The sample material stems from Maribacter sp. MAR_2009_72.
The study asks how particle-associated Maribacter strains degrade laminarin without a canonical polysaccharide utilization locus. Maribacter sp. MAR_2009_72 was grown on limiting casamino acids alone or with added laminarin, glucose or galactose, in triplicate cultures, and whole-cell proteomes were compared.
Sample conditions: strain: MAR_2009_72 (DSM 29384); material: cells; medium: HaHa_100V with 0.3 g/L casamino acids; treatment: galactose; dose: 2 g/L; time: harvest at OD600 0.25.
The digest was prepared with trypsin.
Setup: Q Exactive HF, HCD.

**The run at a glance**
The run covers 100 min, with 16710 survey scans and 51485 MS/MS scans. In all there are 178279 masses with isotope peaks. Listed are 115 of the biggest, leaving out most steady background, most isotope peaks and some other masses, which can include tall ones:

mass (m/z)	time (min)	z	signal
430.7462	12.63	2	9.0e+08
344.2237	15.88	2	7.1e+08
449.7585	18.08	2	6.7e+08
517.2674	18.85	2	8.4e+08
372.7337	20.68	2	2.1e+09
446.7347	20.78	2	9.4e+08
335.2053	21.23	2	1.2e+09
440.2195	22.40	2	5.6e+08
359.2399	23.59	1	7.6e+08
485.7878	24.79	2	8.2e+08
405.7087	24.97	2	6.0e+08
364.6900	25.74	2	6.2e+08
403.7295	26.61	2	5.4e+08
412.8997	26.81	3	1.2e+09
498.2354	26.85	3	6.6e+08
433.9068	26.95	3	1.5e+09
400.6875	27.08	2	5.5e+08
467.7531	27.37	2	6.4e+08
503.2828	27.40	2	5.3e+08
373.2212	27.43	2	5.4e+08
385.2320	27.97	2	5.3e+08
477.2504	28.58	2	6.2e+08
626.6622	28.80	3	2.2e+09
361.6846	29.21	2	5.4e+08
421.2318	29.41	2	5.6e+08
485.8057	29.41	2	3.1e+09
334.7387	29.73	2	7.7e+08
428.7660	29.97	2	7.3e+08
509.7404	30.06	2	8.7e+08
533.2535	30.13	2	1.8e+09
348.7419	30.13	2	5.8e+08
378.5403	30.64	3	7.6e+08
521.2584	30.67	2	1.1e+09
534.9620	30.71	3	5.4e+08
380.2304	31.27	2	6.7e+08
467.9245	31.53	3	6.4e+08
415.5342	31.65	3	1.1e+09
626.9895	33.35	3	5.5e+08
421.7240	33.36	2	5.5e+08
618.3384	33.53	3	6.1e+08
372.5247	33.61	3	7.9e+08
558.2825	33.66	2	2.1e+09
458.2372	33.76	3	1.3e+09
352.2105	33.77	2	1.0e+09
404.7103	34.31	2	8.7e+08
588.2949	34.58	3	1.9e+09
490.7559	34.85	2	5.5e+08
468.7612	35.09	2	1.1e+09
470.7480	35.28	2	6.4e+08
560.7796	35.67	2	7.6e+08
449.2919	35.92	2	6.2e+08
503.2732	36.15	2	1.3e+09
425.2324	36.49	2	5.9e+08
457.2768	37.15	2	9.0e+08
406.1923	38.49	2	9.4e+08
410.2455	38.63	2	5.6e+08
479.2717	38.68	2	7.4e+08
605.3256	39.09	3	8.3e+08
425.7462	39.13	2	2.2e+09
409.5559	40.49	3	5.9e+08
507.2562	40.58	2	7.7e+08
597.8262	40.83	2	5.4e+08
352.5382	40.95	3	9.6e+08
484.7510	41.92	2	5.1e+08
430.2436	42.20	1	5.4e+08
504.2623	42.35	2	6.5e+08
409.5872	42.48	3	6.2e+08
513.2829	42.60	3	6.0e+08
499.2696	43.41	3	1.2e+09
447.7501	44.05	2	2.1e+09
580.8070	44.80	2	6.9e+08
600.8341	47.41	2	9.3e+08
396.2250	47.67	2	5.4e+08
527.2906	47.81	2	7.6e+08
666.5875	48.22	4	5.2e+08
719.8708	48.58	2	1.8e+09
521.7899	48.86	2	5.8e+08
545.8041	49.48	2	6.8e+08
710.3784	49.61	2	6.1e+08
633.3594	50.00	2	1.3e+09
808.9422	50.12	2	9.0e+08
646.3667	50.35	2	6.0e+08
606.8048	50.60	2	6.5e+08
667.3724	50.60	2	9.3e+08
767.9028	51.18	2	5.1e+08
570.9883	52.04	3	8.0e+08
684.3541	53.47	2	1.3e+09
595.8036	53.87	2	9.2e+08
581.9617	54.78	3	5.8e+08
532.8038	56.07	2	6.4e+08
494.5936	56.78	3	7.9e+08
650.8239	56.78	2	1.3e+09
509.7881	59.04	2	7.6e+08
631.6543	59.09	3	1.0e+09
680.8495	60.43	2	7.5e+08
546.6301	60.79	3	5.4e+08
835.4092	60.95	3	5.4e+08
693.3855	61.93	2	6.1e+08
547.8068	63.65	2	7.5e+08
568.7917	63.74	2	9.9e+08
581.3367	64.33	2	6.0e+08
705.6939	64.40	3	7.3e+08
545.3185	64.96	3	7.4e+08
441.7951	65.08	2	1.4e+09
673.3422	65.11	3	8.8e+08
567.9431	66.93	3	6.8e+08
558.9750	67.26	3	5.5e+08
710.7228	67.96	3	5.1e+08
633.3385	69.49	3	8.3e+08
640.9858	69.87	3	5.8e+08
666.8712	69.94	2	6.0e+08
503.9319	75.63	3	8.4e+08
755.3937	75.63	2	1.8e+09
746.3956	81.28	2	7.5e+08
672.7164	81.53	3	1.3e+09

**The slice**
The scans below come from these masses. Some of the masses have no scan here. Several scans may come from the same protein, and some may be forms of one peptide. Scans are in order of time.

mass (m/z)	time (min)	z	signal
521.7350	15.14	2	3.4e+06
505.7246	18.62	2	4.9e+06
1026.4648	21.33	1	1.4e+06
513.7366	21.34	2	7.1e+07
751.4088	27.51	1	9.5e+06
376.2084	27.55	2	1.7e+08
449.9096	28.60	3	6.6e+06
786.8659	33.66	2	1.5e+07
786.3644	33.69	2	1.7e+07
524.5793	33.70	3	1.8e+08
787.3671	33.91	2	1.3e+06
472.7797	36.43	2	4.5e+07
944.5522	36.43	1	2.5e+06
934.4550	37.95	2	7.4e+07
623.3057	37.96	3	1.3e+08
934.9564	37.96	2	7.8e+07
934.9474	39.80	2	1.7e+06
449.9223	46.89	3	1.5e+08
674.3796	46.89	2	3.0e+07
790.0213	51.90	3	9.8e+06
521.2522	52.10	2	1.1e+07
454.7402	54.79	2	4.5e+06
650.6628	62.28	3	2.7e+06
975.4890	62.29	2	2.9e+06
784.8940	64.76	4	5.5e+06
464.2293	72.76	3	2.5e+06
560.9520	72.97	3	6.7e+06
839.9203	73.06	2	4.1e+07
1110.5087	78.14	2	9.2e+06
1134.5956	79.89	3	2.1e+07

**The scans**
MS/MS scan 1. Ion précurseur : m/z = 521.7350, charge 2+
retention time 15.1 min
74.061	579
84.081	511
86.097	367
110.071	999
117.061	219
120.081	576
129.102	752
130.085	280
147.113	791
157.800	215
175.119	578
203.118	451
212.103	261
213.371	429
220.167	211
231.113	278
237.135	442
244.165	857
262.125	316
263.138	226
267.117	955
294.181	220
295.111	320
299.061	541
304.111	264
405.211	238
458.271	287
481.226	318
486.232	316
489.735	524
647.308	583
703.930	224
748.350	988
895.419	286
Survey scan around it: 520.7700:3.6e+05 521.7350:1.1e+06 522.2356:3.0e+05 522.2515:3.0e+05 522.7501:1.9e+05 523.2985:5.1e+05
Call: M(+15.99)FTNQTER [near certain, 99%]
Fragment matches:
mz,ion
748.35,y_6+
267.12,a_2+
647.31,y_5+
74.06,Imm-T
175.12,y_1+
120.08,Imm-F
489.74,parent-CH4SO++
295.11,b_2+
895.42,y_7+
231.11,b_2-CH4SO+
405.21,y_3+

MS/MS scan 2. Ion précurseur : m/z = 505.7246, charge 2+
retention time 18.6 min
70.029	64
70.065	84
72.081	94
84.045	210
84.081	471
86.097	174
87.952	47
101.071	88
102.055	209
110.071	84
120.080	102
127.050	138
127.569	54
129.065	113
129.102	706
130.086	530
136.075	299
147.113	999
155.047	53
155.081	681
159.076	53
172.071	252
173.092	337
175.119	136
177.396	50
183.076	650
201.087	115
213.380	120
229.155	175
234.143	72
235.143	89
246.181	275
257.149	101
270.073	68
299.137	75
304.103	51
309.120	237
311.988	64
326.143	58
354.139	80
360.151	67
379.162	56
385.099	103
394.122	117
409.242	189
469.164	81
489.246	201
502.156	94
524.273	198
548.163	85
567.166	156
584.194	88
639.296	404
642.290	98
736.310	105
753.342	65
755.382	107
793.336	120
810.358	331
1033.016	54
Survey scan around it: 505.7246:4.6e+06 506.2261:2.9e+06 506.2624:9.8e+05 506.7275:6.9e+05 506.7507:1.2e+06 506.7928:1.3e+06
Call: EAGNDDYVK [near certain, 99%]
Fragment matches:
mz,ion
147.11,y_1+
129.10,y_1-H2O+
183.08,b_2-H2O+
130.09,y_1-NH3+
84.08,Imm-K-NH3
639.30,y_5+
173.09,a_2+
810.36,y_7+
136.08,Imm-Y
246.18,y_2+
172.07,int GN
84.05,Imm-E-H2O
102.06,a_1+
524.27,y_4+
409.24,y_3+
229.16,y_2-NH3+
793.34,y_7-NH3+
394.12,int DDY
201.09,b_2+
129.07,int AG
736.31,y_6-NH3+
72.08,Imm-V
584.19,b_6-H2O+
101.07,int AG-CO
469.16,b_5-H2O+
354.14,b_4-H2O+
753.34,y_6+

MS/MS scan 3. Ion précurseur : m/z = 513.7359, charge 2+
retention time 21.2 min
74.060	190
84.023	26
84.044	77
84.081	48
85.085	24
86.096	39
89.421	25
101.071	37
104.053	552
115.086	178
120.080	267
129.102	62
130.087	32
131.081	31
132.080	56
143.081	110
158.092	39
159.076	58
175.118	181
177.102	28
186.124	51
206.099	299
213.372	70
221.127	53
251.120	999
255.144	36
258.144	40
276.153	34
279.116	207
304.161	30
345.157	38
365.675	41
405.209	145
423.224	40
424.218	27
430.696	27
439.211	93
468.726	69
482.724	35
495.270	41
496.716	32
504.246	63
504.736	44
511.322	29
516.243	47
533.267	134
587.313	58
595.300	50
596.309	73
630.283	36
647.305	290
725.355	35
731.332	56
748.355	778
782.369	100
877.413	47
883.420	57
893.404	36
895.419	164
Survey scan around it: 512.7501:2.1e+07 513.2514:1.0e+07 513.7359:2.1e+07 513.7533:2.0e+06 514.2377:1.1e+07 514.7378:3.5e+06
Relative to scan 1, this peptide measures about 16.00 Da lighter. The peaks in common include that scan's y_1+, y_3+, y_5+, y_6+ and y_7+. Moved by the same mass: that scan's b_2+ to 279.12.
Call: MFTNQTER [near certain, 99%]
Fragment matches:
mz,ion
251.12,a_2+
748.36,y_6+
104.05,Imm-M
647.31,y_5+
120.08,Imm-F
279.12,b_2+
74.06,Imm-T
175.12,y_1+
895.42,y_7+
405.21,y_3+
533.27,y_4+
439.21,y_7-H2O++
84.04,Imm-E-H2O
731.33,y_6-NH3+
877.41,y_7-H2O+
516.24,y_4-NH3+
504.74,parent-H2O++
365.68,y_6-H2O++
158.09,y_1-NH3+
101.07,Imm-Q
630.28,y_5-NH3+
304.16,y_2+

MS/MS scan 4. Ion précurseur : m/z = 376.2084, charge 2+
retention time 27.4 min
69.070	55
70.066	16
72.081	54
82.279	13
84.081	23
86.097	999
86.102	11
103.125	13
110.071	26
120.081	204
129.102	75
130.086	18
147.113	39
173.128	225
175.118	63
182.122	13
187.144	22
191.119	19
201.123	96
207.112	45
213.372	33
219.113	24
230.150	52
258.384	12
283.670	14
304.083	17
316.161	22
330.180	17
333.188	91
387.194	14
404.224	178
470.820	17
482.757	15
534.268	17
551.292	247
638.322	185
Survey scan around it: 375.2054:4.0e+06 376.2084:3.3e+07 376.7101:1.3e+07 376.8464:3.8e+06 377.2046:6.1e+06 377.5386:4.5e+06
Call: ISFASAR [near certain, 99%]
Fragment matches:
mz,ion
86.10,Imm-L/I
551.29,y_5+
173.13,a_2+
120.08,Imm-F
638.32,y_6+
404.22,y_4+
201.12,b_2+
333.19,y_3+
175.12,y_1+
219.11,int FA
316.16,y_3-NH3+
191.12,int FA-CO
534.27,y_5-NH3+
330.18,b_3-H2O+
387.19,y_4-NH3+

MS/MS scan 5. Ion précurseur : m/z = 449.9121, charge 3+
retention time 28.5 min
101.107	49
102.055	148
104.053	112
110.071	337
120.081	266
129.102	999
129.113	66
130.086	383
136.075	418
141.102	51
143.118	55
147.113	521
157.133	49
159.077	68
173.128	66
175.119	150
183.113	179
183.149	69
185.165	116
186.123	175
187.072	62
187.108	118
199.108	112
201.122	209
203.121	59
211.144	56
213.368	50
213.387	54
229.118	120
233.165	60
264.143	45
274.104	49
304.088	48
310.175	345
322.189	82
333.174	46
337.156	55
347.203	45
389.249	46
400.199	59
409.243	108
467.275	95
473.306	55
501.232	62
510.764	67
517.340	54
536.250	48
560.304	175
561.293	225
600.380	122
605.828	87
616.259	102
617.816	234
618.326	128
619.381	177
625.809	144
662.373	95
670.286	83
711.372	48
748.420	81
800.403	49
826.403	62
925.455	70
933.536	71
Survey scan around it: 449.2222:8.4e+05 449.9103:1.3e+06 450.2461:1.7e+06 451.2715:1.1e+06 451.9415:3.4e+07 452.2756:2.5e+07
Call: LDGEGKEPIVYK [near certain, 99%]
Fragment matches:
mz,ion
129.10,y_1-H2O+
147.11,y_1+
136.08,Imm-Y
130.09,y_1-NH3+
310.18,y_2+
617.82,y_11++
201.12,a_2+
619.38,y_5+
560.30,y_10++
102.06,Imm-E
229.12,b_2+
409.24,y_3+
467.28,y_8++
748.42,y_6+
933.54,y_8+
510.76,b_10-H2O++
101.11,Imm-K

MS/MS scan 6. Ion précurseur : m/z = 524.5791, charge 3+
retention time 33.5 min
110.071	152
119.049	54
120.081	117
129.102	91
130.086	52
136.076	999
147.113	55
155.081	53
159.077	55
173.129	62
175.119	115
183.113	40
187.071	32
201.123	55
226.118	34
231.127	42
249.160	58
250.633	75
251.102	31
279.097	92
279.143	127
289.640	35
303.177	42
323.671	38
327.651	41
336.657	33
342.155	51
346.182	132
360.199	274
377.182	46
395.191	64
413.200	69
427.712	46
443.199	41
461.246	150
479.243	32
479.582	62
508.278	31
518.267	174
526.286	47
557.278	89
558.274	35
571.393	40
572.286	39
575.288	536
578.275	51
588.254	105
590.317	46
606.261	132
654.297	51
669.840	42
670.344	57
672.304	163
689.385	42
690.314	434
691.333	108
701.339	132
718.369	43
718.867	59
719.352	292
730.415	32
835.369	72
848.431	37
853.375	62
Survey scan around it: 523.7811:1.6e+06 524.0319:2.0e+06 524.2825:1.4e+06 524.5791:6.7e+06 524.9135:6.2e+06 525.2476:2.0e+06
Call: FGHTYLYDGGTGQR [near certain, 99%]
Fragment matches:
mz,ion
136.08,Imm-Y
575.29,y_6+
690.31,y_7+
719.35,b_6+
360.20,y_3+
518.27,y_5+
672.30,y_7-H2O+
110.07,Imm-H
461.25,y_4+
606.26,b_5+
701.34,b_6-H2O+
279.14,y_6-H2O++
120.08,Imm-F
175.12,y_1+
588.25,b_5-H2O+
279.10,int YD
557.28,y_6-H2O+
250.63,y_5-H2O++
835.37,y_8-H2O+
853.38,y_8+
159.08,int GT
342.16,b_3+
578.28,a_5+
231.13,y_4++
303.18,y_2+
443.20,b_4+
336.66,y_7-H2O++
251.10,int YD-CO

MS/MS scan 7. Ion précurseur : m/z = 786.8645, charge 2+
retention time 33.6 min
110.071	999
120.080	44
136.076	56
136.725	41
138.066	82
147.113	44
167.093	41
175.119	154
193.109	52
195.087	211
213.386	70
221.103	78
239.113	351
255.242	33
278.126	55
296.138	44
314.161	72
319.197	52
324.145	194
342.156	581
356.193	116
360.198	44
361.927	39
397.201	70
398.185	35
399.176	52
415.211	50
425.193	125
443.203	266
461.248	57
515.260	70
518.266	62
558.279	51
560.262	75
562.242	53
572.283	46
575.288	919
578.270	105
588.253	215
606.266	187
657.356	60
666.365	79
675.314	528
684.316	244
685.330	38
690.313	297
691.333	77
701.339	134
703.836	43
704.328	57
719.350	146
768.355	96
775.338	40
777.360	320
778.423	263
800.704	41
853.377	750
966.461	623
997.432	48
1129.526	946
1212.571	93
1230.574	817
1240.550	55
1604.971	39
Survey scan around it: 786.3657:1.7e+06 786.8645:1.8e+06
Call: FGHTYLYDGGTGQR with an M+1 precursor [near certain, 99%]
Fragment matches:
mz,ion
110.07,Imm-H
1129.53,y_10+
575.29,y_6+
1230.57,y_11+
853.38,y_8+
966.46,y_9+
342.16,b_3+
675.31,y_12-H2O++
239.11,int HT
777.36,parent-H2O++
690.31,y_7+
443.20,b_4+
684.32,y_12++
588.25,b_5-H2O+
195.09,int GH
324.15,b_3-H2O+
606.27,b_5+
175.12,y_1+
719.35,b_6+
701.34,b_6-H2O+
425.19,b_4-H2O+
578.27,a_5+
1212.57,y_11-H2O+
221.10,int HT-H2O
314.16,a_3+
515.26,int HTYL
518.27,y_5+
461.25,y_4+
136.08,Imm-Y
415.21,a_4+
997.43,b_8+
360.20,y_3+
120.08,Imm-F
167.09,int GH-CO

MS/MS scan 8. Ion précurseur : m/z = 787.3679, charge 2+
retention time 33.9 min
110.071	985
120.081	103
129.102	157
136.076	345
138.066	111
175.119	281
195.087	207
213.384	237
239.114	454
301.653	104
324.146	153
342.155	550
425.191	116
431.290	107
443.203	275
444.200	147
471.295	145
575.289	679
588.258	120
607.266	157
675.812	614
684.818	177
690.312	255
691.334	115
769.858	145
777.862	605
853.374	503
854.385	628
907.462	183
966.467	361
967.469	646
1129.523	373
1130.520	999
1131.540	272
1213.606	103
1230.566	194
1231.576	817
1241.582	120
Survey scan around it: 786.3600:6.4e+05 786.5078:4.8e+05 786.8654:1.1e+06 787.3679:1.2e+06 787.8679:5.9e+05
Call: FGHTYLYDGGTGQR with an M+2 precursor [near certain, 99%]
Fragment matches:
mz,ion
1130.52,y_10+ iso1
110.07,Imm-H
1231.58,y_11+ iso1
575.29,y_6+
967.47,y_9+ iso1
854.39,y_8+ iso1
675.81,y_12-NH3++
777.86,parent-NH3++
342.16,b_3+
853.37,y_8+
239.11,int HT
1129.52,y_10+
966.47,y_9+
136.08,Imm-Y
175.12,y_1+
443.20,b_4+
690.31,y_7+
195.09,int GH
1230.57,y_11+
607.27,y_11-NH3++
324.15,b_3-H2O+
588.26,b_5-H2O+
425.19,b_4-H2O+
120.08,Imm-F

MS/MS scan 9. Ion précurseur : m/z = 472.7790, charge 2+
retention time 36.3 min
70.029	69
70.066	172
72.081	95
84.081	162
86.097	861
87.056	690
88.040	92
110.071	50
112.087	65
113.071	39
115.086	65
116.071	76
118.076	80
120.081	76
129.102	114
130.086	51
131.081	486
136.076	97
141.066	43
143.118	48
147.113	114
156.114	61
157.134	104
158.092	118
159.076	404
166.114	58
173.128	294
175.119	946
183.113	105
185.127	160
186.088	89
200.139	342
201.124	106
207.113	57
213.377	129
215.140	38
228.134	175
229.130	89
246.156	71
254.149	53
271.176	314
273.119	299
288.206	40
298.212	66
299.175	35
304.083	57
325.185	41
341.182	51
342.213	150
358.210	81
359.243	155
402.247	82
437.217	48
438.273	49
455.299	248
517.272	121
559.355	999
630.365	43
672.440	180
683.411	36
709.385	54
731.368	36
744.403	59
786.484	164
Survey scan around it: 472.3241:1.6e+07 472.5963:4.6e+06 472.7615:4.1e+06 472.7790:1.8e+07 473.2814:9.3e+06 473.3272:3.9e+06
Call: SANISLIAR [near certain, 99%]
Fragment matches:
mz,ion
559.36,y_5+
175.12,y_1+
86.10,Imm-L/I
87.06,Imm-N
131.08,a_2+
159.08,b_2+
200.14,int NI-CO
271.18,y_5-H2O++
273.12,b_3+
173.13,int IS-CO
455.30,y_4-NH3+
672.44,y_6+
228.13,int NI
786.48,y_7+
185.13,int IA
359.24,y_3+
342.21,y_3-NH3+
158.09,y_1-NH3+
201.12,int IS
183.11,int IS-H2O
157.13,int IA-CO
186.09,int AN
229.13,y_2-NH3+
246.16,y_2+
298.21,int LIA
112.09,Imm-R-NH3
141.07,b_2-H2O+

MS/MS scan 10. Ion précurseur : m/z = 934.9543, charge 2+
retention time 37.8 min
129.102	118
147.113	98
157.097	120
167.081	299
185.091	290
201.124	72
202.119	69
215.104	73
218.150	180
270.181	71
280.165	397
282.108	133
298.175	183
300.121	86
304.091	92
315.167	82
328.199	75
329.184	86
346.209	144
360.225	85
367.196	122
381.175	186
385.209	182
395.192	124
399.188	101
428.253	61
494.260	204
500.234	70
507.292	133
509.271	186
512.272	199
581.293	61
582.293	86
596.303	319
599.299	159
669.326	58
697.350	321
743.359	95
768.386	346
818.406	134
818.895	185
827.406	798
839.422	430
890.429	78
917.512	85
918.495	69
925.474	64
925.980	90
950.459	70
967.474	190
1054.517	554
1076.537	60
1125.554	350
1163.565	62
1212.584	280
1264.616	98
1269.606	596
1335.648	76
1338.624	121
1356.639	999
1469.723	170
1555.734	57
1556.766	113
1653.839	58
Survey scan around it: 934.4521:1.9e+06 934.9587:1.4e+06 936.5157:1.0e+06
Call: VDPSLSGSASQAATSYQAK with an M+1 precursor [near certain, 99%]
Fragment matches:
mz,ion
1356.64,y_14+
827.41,y_17++
1269.61,y_13+
1054.52,y_10+
839.42,y_8+
280.17,int PSL-H2O
1125.55,y_11+
768.39,y_7+
697.35,y_6+
596.30,y_5+
167.08,int PS-H2O
185.09,int PS
1212.58,y_12+
494.26,b_5-H2O+
512.27,b_5+
967.47,y_9+
381.18,b_4-H2O+
509.27,y_4+
818.90,y_17-NH3++
298.18,int PSL
385.21,int PSLS
218.15,y_2+
1469.72,y_15+
599.30,b_6+
346.21,y_3+
818.41,y_17-H2O++
282.11,int DPS-H2O
1338.62,y_14-H2O+
157.10,int PS-CO
129.10,y_1-H2O+
1556.77,y_16+
399.19,b_4+
147.11,y_1+
743.36,b_8+
582.29,b_6-H2O+ iso1
329.18,y_3-NH3+
300.12,int DPS
328.20,y_3-H2O+
215.10,b_2+
201.12,y_2-NH3+
950.46,y_9-NH3+
581.29,b_6-H2O+

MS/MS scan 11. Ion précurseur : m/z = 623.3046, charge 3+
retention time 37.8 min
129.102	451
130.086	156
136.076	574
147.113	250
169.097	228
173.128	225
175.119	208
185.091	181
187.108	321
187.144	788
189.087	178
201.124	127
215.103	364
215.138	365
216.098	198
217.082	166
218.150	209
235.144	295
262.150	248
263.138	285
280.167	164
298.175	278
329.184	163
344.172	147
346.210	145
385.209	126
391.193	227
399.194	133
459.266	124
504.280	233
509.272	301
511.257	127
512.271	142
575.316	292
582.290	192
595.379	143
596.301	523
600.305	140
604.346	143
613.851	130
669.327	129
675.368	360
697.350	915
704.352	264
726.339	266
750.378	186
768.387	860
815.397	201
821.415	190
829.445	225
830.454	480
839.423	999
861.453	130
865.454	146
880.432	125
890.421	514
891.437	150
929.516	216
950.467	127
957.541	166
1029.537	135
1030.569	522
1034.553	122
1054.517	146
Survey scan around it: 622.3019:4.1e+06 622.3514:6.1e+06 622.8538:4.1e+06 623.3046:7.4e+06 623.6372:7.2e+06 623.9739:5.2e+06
Call: VDPSLSGSASQAATSYQAK [near certain, 99%]
Fragment matches:
mz,ion
839.42,y_8+
697.35,y_6+
768.39,y_7+
136.08,Imm-Y
596.30,y_5+
129.10,y_1-H2O+
215.10,b_2+
187.11,a_2+
509.27,y_4+
298.18,int PSL
147.11,y_1+
218.15,y_2+
216.10,int GSA
821.42,y_8-H2O+
750.38,y_7-H2O+
280.17,int PSL-H2O
329.18,y_3-NH3+
130.09,y_1-NH3+
1054.52,y_10+
346.21,y_3+
512.27,b_5+
950.47,y_9-NH3+
201.12,y_2-NH3+
385.21,int PSLS

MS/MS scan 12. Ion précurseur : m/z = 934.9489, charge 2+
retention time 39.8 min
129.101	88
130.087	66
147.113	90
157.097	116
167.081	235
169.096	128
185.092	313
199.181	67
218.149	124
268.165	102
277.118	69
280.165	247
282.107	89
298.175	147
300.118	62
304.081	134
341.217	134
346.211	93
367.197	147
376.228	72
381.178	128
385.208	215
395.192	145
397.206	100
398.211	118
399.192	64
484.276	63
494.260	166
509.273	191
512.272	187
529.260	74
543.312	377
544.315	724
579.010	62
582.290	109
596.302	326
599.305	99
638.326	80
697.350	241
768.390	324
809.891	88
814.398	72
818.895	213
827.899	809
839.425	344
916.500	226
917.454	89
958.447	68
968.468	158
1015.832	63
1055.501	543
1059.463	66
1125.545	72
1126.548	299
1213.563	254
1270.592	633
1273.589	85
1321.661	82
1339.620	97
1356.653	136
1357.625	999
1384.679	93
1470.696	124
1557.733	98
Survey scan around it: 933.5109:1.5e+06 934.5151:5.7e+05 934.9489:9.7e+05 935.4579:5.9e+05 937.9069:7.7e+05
Against scan 11, this peptide measures about 0.99 Da heavier. Recurring here: scan 11's y_1+, y_2+, y_3+, y_4+, y_5+, y_6+, y_7+ and y_8+. Shifted by that mass: that scan's y_10+ to 1055.50.
Call: VDPSLSGSASQ(+0.98)AATSYQAK [near certain, 99%]
Fragment matches:
mz,ion
1357.63,y_14+
827.90,y_17++
1270.59,y_13+
1055.50,y_10+
839.43,y_8+
596.30,y_5+
768.39,y_7+
185.09,int PS
1126.55,y_11+
1213.56,y_12+
280.17,int PSL-H2O
697.35,y_6+
167.08,int PS-H2O
385.21,int PSLS
818.90,y_17-H2O++
509.27,y_4+
512.27,b_5+
494.26,b_5-H2O+
968.47,y_9+
298.18,int PSL
381.18,b_4-H2O+
218.15,y_2+
1470.70,y_15+
157.10,int PS-CO
599.31,b_6+
1557.73,y_16+
1339.62,y_14-H2O+
346.21,y_3+
147.11,y_1+
282.11,int DPS-H2O
129.10,y_1-H2O+
1273.59,b_14+
529.26,int PSLSGS
814.40,b_9+
130.09,y_1-NH3+
399.19,b_4+
484.28,a_5+
300.12,int DPS

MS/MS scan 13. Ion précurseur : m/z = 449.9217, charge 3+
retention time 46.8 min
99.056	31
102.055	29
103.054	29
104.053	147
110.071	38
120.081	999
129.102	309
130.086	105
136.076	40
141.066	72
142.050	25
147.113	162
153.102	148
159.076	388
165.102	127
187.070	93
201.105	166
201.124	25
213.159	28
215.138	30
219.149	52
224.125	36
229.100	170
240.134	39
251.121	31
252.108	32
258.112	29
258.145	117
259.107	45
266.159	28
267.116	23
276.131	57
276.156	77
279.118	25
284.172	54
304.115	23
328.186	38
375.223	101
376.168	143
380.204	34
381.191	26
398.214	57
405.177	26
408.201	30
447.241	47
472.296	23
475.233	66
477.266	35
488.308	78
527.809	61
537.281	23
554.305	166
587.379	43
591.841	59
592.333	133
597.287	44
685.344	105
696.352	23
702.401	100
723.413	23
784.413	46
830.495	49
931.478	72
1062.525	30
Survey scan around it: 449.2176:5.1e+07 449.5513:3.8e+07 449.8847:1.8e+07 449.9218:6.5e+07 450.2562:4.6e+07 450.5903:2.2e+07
Call: FQELKDVLVEK [near certain, 99%]
Fragment matches:
mz,ion
120.08,Imm-F
129.10,y_1-H2O+
147.11,y_1+
592.33,b_10-H2O++
258.15,y_2-H2O+
130.09,y_1-NH3+
375.22,y_3+
702.40,y_6+
488.31,y_4+
276.16,y_2+
527.81,b_9-H2O++
591.84,y_10-H2O++
276.13,b_2+
830.50,y_7+
259.11,b_2-NH3+
587.38,y_5+
328.19,int DVL
102.06,Imm-E
213.16,int VL
405.18,b_3+
381.19,b_6++
472.30,y_8++
Likely co-fragmented peptide: DAPMFVMGVNHK/3 at m/z 449.22, with b_2+ 187.07, y_2+ 284.17, y_3+ 398.21, y_5+ 554.31, y_6+ 685.34, y_7+ 784.41, y_8+ 931.48, y_9+ 1062.53

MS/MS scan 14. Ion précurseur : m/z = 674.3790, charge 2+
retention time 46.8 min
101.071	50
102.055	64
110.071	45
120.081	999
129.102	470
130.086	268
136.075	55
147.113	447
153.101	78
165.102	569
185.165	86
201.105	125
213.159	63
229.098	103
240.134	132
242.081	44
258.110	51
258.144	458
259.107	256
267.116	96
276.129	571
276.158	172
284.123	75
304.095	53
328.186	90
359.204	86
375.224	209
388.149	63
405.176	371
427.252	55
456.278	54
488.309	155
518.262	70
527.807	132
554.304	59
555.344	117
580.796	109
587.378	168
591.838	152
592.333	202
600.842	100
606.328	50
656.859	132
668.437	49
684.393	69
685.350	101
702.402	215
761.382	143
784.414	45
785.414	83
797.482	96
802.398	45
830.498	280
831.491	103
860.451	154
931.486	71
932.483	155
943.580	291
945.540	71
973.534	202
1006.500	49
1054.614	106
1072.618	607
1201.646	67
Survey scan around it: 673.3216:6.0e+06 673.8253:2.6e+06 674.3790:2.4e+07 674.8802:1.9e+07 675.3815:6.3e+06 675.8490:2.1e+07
The same neutral mass as scan 13, in a different charge state and at about the same time. Shared peaks include scan 13's b_3+, y_1+, y_2+, y_3+, y_4+, y_5+, y_6+ and y_7+.
Call: FQELKDVLVEK [near certain, 99%]
Fragment matches:
mz,ion
120.08,Imm-F
129.10,y_1-H2O+
258.14,y_2-H2O+
147.11,y_1+
405.18,b_3+
943.58,y_8+
830.50,y_7+
130.09,y_1-NH3+
259.11,b_2-NH3+
702.40,y_6+
375.22,y_3+
973.53,b_8+
276.16,y_2+
587.38,y_5+
488.31,y_4+
860.45,b_7+
591.84,y_10-H2O++
761.38,b_6+
600.84,y_10++
328.19,int DVL
185.17,int VL-CO
945.54,a_8+
518.26,b_4+
684.39,y_6-H2O+
1201.65,b_10+
102.06,Imm-E
213.16,int VL
388.15,b_3-NH3+
427.25,int DVLV
258.11,int QE
101.07,Imm-Q
Likely co-fragmented peptide: DAPMFVMGVNHK/2 at m/z 673.32, with b_3+ 284.12, y_5+ 554.30, y_7+ 784.41, y_8+ 931.49

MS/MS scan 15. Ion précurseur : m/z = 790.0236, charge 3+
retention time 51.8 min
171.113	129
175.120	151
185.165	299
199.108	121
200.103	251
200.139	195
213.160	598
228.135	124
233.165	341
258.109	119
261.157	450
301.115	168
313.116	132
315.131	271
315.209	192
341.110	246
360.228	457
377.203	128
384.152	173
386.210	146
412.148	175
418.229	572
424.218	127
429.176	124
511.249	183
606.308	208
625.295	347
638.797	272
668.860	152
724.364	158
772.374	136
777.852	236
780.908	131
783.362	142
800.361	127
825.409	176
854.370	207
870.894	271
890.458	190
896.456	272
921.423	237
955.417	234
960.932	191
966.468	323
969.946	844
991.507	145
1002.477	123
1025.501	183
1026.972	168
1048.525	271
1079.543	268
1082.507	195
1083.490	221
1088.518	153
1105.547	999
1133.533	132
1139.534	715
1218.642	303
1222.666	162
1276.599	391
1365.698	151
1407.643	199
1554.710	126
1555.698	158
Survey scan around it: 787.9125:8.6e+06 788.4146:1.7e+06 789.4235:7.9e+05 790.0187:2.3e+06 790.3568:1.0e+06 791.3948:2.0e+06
Call: GAADNPTWFMHGGEATVNSYNK with an M+1 precursor [near certain, 99%]
Fragment matches:
mz,ion
969.95,y_17++
1139.53,y_11+
261.16,y_2+
1276.60,y_12+
625.30,y_5+
896.46,y_8+
638.80,y_12++
870.89,y_15++
315.13,b_4+
200.10,b_3+
921.42,y_16++
777.85,y_14++
1407.64,y_13+
1082.51,y_10+
960.93,y_17-H2O++
511.25,y_4+
1025.50,y_9+
825.41,y_7+
412.15,b_5-NH3+
1026.97,y_18++
301.12,int ADN
724.36,y_6+
171.11,int PT-CO
424.22,y_3+
800.36,int PTWFMH
1554.71,y_14+
429.18,b_5+
199.11,int PT
258.11,int AAD

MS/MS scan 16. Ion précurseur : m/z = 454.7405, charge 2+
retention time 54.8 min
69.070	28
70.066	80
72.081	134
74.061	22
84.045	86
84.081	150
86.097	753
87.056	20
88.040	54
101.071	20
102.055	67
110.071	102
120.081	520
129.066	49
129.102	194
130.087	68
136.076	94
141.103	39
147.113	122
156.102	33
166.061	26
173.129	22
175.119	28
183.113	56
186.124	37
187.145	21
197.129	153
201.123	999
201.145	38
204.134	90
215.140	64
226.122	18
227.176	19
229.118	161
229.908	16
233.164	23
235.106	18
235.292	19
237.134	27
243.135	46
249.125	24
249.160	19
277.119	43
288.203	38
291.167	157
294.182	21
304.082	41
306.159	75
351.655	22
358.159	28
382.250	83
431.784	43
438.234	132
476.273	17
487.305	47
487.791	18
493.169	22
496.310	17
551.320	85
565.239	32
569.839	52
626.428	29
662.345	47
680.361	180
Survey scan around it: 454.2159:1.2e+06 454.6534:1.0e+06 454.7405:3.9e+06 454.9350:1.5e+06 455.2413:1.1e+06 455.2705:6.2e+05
Call: DIELFSGK [near certain, 99%]
Fragment matches:
mz,ion
201.12,a_2+
86.10,Imm-L/I
120.08,Imm-F
129.10,y_1-H2O+
680.36,y_6+
229.12,b_2+
291.17,y_3+
84.08,Imm-K-NH3
438.23,y_4+
147.11,y_1+
204.13,y_2+
84.05,Imm-E-H2O
551.32,y_5+
130.09,y_1-NH3+
102.06,Imm-E
215.14,int IE-CO
88.04,a_1+
662.35,y_6-H2O+
243.14,int IE
186.12,y_2-H2O+
358.16,b_3+
235.11,int FS

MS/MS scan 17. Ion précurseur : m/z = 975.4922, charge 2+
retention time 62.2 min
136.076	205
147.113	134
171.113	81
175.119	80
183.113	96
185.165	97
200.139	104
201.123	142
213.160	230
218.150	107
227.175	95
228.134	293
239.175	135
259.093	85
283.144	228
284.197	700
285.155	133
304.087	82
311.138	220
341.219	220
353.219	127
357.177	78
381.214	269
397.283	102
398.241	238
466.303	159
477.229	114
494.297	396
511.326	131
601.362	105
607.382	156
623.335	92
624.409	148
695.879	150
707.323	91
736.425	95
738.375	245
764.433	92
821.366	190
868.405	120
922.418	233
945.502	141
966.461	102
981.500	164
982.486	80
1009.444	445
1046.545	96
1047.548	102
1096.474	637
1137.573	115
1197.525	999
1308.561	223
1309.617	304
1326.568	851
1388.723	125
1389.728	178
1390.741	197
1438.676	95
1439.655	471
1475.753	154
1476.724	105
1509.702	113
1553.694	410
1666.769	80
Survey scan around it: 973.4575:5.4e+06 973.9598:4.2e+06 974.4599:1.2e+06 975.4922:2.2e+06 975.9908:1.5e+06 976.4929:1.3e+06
Call: VLINAEGDGVIEYVDSQK with an M+1 precursor [very likely, 90%]; else VLIN(+0.98)AEGDGVIEYVDSQK [long shot, 5%]
Fragment matches for the leading candidate:
mz,ion
494.30,b_5-NH3+
1309.62,y_12+
213.16,b_2+
136.08,Imm-Y
981.50,y_8+
147.11,y_1+
511.33,b_5+
868.41,y_7+
1137.57,y_10+
477.23,y_4+
1509.70,y_14+
185.17,a_2+
1438.68,y_13+
623.34,b_6-NH3+

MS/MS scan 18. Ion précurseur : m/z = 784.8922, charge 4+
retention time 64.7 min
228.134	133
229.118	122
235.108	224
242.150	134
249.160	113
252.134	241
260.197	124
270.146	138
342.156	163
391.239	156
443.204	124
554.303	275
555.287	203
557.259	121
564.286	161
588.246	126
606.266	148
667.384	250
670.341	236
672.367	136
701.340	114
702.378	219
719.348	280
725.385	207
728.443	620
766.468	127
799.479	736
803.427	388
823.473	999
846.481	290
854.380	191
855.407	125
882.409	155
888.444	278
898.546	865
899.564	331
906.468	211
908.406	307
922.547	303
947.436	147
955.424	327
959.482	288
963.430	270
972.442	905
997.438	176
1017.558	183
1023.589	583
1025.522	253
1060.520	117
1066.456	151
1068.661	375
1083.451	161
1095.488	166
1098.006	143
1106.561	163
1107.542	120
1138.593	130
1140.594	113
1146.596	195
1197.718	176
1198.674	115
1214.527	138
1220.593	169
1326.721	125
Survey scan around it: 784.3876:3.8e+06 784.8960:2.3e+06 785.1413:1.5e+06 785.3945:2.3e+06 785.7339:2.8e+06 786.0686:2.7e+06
Call: FGHTYLYDGGTGQRFDQPATVGVIYMLK with an M+2 precursor [near certain, 99%]
Fragment matches:
mz,ion
823.47,y_7+
972.44,b_17++
1023.59,y_9+
908.41,b_16++
922.55,y_8+
719.35,b_6+
554.30,y_4+
963.43,b_17-H2O++
667.38,y_5+
252.13,int PAT-H2O
997.44,b_8+
342.16,b_3+
391.24,y_3+
882.41,b_7+
606.27,b_5+
1098.01,b_20-H2O++
270.15,int PAT
443.20,b_4+
260.20,y_2+
701.34,b_6-H2O+

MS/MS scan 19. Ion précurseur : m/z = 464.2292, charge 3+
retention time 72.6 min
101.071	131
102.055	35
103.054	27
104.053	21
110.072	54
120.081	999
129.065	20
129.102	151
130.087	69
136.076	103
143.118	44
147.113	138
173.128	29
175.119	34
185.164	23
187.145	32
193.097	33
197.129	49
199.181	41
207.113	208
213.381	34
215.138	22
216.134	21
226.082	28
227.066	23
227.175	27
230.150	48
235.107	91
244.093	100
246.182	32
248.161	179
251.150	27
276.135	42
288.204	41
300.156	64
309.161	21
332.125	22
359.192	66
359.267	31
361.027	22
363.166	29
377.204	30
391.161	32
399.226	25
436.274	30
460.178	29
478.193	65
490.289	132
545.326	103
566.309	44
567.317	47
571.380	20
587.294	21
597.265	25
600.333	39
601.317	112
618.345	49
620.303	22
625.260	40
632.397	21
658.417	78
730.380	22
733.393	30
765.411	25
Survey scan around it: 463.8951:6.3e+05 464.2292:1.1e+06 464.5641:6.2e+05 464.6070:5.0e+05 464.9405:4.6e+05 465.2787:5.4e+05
Call: SFQDFFQLETK with an M+1 precursor [near certain, 99%]
Fragment matches:
mz,ion
120.08,Imm-F
207.11,a_2+
248.16,y_2+
129.10,y_1-H2O+
147.11,y_1+
490.29,y_4+
101.07,Imm-Q
601.32,y_5-NH3+
244.09,int QD
235.11,b_2+
130.09,y_1-NH3+
359.19,y_3-H2O+
478.19,b_4+
618.35,y_5+
230.15,y_2-H2O+
276.14,int FQ
625.26,b_5+
600.33,y_5-H2O+
102.06,Imm-E
391.16,int FQD
377.20,y_3+
363.17,b_3+
460.18,b_4-H2O+
765.41,y_6+
597.27,a_5+

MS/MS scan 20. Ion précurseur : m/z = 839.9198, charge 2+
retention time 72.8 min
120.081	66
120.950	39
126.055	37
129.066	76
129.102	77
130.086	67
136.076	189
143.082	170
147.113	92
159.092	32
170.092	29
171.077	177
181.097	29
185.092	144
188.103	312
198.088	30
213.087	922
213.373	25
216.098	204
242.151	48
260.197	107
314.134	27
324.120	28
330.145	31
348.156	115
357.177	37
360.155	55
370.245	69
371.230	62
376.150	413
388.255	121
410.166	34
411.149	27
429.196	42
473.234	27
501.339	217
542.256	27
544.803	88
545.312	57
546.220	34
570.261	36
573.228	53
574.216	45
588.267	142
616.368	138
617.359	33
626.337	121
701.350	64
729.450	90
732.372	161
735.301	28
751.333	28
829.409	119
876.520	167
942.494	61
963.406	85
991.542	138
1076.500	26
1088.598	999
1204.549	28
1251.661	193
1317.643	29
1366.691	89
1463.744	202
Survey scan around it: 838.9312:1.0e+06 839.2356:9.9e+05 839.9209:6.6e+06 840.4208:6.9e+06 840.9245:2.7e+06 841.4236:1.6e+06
Call: NTPDYPDFLDIQIK [near certain, 99%]
Fragment matches:
mz,ion
1088.60,y_9+
213.09,int PD
376.15,int PDY
188.10,a_2+
501.34,y_4+
216.10,b_2+
1463.74,y_12+
1251.66,y_10+
136.08,Imm-Y
876.52,y_7+
732.37,y_12++
185.09,int PD-CO
588.27,int PDFLD
991.54,y_8+
616.37,y_5+
388.26,y_3+
626.34,y_10++
260.20,y_2+
147.11,y_1+
729.45,y_6+
1366.69,y_11+
544.80,y_9++
129.10,y_1-H2O+
370.25,y_3-H2O+
130.09,y_1-NH3+
120.08,Imm-F
701.35,int PDFLDI
371.23,y_3-NH3+
360.16,int PDF
573.23,b_5-H2O+
242.15,int IQ
574.22,b_5-NH3+
357.18,int DIQ
410.17,b_4-H2O+
198.09,b_2-H2O+
735.30,int PDYPDF
314.13,int TPD
411.15,b_4-NH3+

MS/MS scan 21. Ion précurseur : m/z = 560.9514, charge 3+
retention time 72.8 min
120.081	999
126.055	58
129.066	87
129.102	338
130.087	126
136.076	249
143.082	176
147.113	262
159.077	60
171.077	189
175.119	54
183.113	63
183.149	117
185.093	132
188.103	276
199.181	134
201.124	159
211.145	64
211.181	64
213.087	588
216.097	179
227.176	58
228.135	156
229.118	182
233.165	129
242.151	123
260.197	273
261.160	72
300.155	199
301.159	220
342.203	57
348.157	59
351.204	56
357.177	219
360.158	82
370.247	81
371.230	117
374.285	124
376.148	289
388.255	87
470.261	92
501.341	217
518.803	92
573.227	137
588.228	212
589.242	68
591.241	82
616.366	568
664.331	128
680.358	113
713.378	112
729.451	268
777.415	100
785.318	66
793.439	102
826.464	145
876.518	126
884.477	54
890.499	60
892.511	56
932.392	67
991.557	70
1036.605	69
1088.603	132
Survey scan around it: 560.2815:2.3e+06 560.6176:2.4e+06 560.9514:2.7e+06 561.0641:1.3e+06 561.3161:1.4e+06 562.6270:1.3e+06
Call: NTPDYPDFLDIQIK with an M+2 precursor [near certain, 99%]
Fragment matches:
mz,ion
120.08,Imm-F
213.09,int PD
616.37,y_5+
129.10,y_1-H2O+
376.15,int PDY
188.10,a_2+
260.20,y_2+
729.45,y_6+
147.11,y_1+
136.08,Imm-Y
357.18,int DIQ
501.34,y_4+
588.23,int PDYPD
229.12,int LD
216.10,b_2+
201.12,int LD-CO
573.23,b_5-H2O+
1088.60,y_9+
185.09,int PD-CO
233.17,int FL-CO
876.52,y_7+
130.09,y_1-NH3+
242.15,int IQ
371.23,y_3-NH3+
470.26,int LDIQ
388.26,y_3+
360.16,int PDF
591.24,b_5+
370.25,y_3-H2O+
261.16,int FL
785.32,b_7-H2O+
342.20,int LDI

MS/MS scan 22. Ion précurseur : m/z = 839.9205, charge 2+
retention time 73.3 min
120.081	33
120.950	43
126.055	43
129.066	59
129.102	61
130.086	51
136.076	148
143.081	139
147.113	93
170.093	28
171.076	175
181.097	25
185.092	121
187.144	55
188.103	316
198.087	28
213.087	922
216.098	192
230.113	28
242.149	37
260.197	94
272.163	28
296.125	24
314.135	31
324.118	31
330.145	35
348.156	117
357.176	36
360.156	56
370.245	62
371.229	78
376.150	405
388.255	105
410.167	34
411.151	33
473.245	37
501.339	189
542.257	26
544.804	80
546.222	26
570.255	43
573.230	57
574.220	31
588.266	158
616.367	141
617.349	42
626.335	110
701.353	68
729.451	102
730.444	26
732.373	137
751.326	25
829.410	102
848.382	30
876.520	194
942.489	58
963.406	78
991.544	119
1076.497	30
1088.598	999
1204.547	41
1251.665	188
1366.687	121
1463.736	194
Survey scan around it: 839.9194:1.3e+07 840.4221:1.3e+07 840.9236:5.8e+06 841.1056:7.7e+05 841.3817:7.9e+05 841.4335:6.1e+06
Same precursor as scan 20. Shared peaks include scan 20's y_8+, y_9+, y_9++, y_10+, y_10++, y_11+, y_12+ and y_12++.
Call: NTPDYPDFLDIQIK [near certain, 99%]
Fragment matches:
mz,ion
1088.60,y_9+
213.09,int PD
376.15,int PDY
188.10,a_2+
876.52,y_7+
1463.74,y_12+
216.10,b_2+
501.34,y_4+
1251.67,y_10+
588.27,int PDFLD
136.08,Imm-Y
616.37,y_5+
732.37,y_12++
1366.69,y_11+
185.09,int PD-CO
991.54,y_8+
626.34,y_10++
388.26,y_3+
729.45,y_6+
260.20,y_2+
147.11,y_1+
544.80,y_9++
371.23,y_3-NH3+
701.35,int PDFLDI
370.25,y_3-H2O+
129.10,y_1-H2O+
573.23,b_5-H2O+
360.16,int PDF
130.09,y_1-NH3+
242.15,int IQ
357.18,int DIQ
410.17,b_4-H2O+
120.08,Imm-F
411.15,b_4-NH3+
574.22,b_5-NH3+
314.14,int TPD
198.09,b_2-H2O+
296.13,b_3-NH3+

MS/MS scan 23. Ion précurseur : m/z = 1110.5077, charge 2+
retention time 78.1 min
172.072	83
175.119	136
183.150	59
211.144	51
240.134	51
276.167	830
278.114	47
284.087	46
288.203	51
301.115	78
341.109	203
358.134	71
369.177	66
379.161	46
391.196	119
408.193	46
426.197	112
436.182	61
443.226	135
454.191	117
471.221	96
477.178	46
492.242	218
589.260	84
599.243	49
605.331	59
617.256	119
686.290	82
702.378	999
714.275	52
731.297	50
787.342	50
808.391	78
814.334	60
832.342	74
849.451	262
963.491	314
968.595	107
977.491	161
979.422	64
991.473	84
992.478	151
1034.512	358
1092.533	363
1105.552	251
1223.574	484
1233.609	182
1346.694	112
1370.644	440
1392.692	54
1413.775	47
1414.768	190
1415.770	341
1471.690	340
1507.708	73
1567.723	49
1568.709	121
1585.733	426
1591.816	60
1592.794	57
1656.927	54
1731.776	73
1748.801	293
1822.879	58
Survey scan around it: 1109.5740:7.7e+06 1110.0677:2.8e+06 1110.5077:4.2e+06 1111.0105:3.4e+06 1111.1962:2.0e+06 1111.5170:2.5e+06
Call: GNEGLYNTFMENFPITDTR with an M+1 precursor [very likely, 90%]
Fragment matches:
mz,ion
702.38,y_6+
276.17,y_2+
1223.57,y_10+
1370.64,y_11+
1585.73,y_13+
1092.53,y_9+
1471.69,y_12+
963.49,y_8+
1748.80,y_14+
849.45,y_7+
492.24,y_4+
341.11,b_4-NH3+
175.12,y_1+
443.23,a_5+
1568.71,y_13-NH3+
391.20,y_3+
617.26,b_6-NH3+
454.19,b_5-NH3+
471.22,b_5+
172.07,b_2+
301.12,b_3+
832.34,b_8-NH3+
1731.78,y_14-NH3+
358.13,b_4+
979.42,b_9-NH3+
605.33,y_5+
183.15,int PI-CO
211.14,int PI
731.30,b_7-NH3+
1567.72,y_13-H2O+
278.11,int YN
284.09,b_3-NH3+
379.16,int YNT

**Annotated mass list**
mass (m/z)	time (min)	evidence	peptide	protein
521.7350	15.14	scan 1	M(+15.99)FTNQTER	a variant or close relative of rpoB
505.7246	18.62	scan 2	EAGNDDYVK	-
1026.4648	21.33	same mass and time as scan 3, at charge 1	MFTNQTER	a variant or close relative of rpoB
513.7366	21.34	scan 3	MFTNQTER	a variant or close relative of rpoB
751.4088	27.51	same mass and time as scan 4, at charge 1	ISFASAR	rpoB
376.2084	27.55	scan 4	ISFASAR	rpoB
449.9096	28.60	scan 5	LDGEGKEPIVYK	-
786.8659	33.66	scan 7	FGHTYLYDGGTGQR with an M+1 precursor	a variant or close relative of rpoB
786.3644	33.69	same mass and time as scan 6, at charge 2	FGHTYLYDGGTGQR	a variant or close relative of rpoB
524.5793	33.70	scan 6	FGHTYLYDGGTGQR	a variant or close relative of rpoB
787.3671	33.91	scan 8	FGHTYLYDGGTGQR with an M+2 precursor	a variant or close relative of rpoB
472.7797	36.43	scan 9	SANISLIAR	-
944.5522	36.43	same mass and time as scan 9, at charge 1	SANISLIAR	-
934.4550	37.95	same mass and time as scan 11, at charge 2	VDPSLSGSASQAATSYQAK	-
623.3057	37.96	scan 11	VDPSLSGSASQAATSYQAK	-
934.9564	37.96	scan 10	VDPSLSGSASQAATSYQAK with an M+1 precursor	-
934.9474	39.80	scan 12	VDPSLSGSASQ(+0.98)AATSYQAK	-
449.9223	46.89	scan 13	FQELKDVLVEK	a variant or close relative of rpoB
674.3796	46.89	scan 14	FQELKDVLVEK	a variant or close relative of rpoB
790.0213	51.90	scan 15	GAADNPTWFMHGGEATVNSYNK with an M+1 precursor	-
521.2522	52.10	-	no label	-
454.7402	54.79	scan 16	DIELFSGK	-
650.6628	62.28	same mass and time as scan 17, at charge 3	VLINAEGDGVIEYVDSQK with an M+1 precursor	a variant or close relative of rpoB
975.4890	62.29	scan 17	VLINAEGDGVIEYVDSQK with an M+1 precursor	a variant or close relative of rpoB
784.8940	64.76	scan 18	FGHTYLYDGGTGQRFDQPATVGVIYMLK with an M+2 precursor	a variant or close relative of rpoB
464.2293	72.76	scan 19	SFQDFFQLETK with an M+1 precursor	rpoB
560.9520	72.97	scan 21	NTPDYPDFLDIQIK with an M+2 precursor	rpoB
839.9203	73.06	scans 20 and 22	NTPDYPDFLDIQIK	rpoB
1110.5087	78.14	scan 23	GNEGLYNTFMENFPITDTR with an M+1 precursor	rpoB
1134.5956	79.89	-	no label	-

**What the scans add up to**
- Scans 1, 3, 4, 6, 7, 8, 13, 14, 17, 18, 19, 20, 21, 22 and 23: 9 peptides of DNA-directed RNA polymerase subunit beta (rpoB, A0ABY0U2M5, Maribacter dokdonensis) or of its close relatives.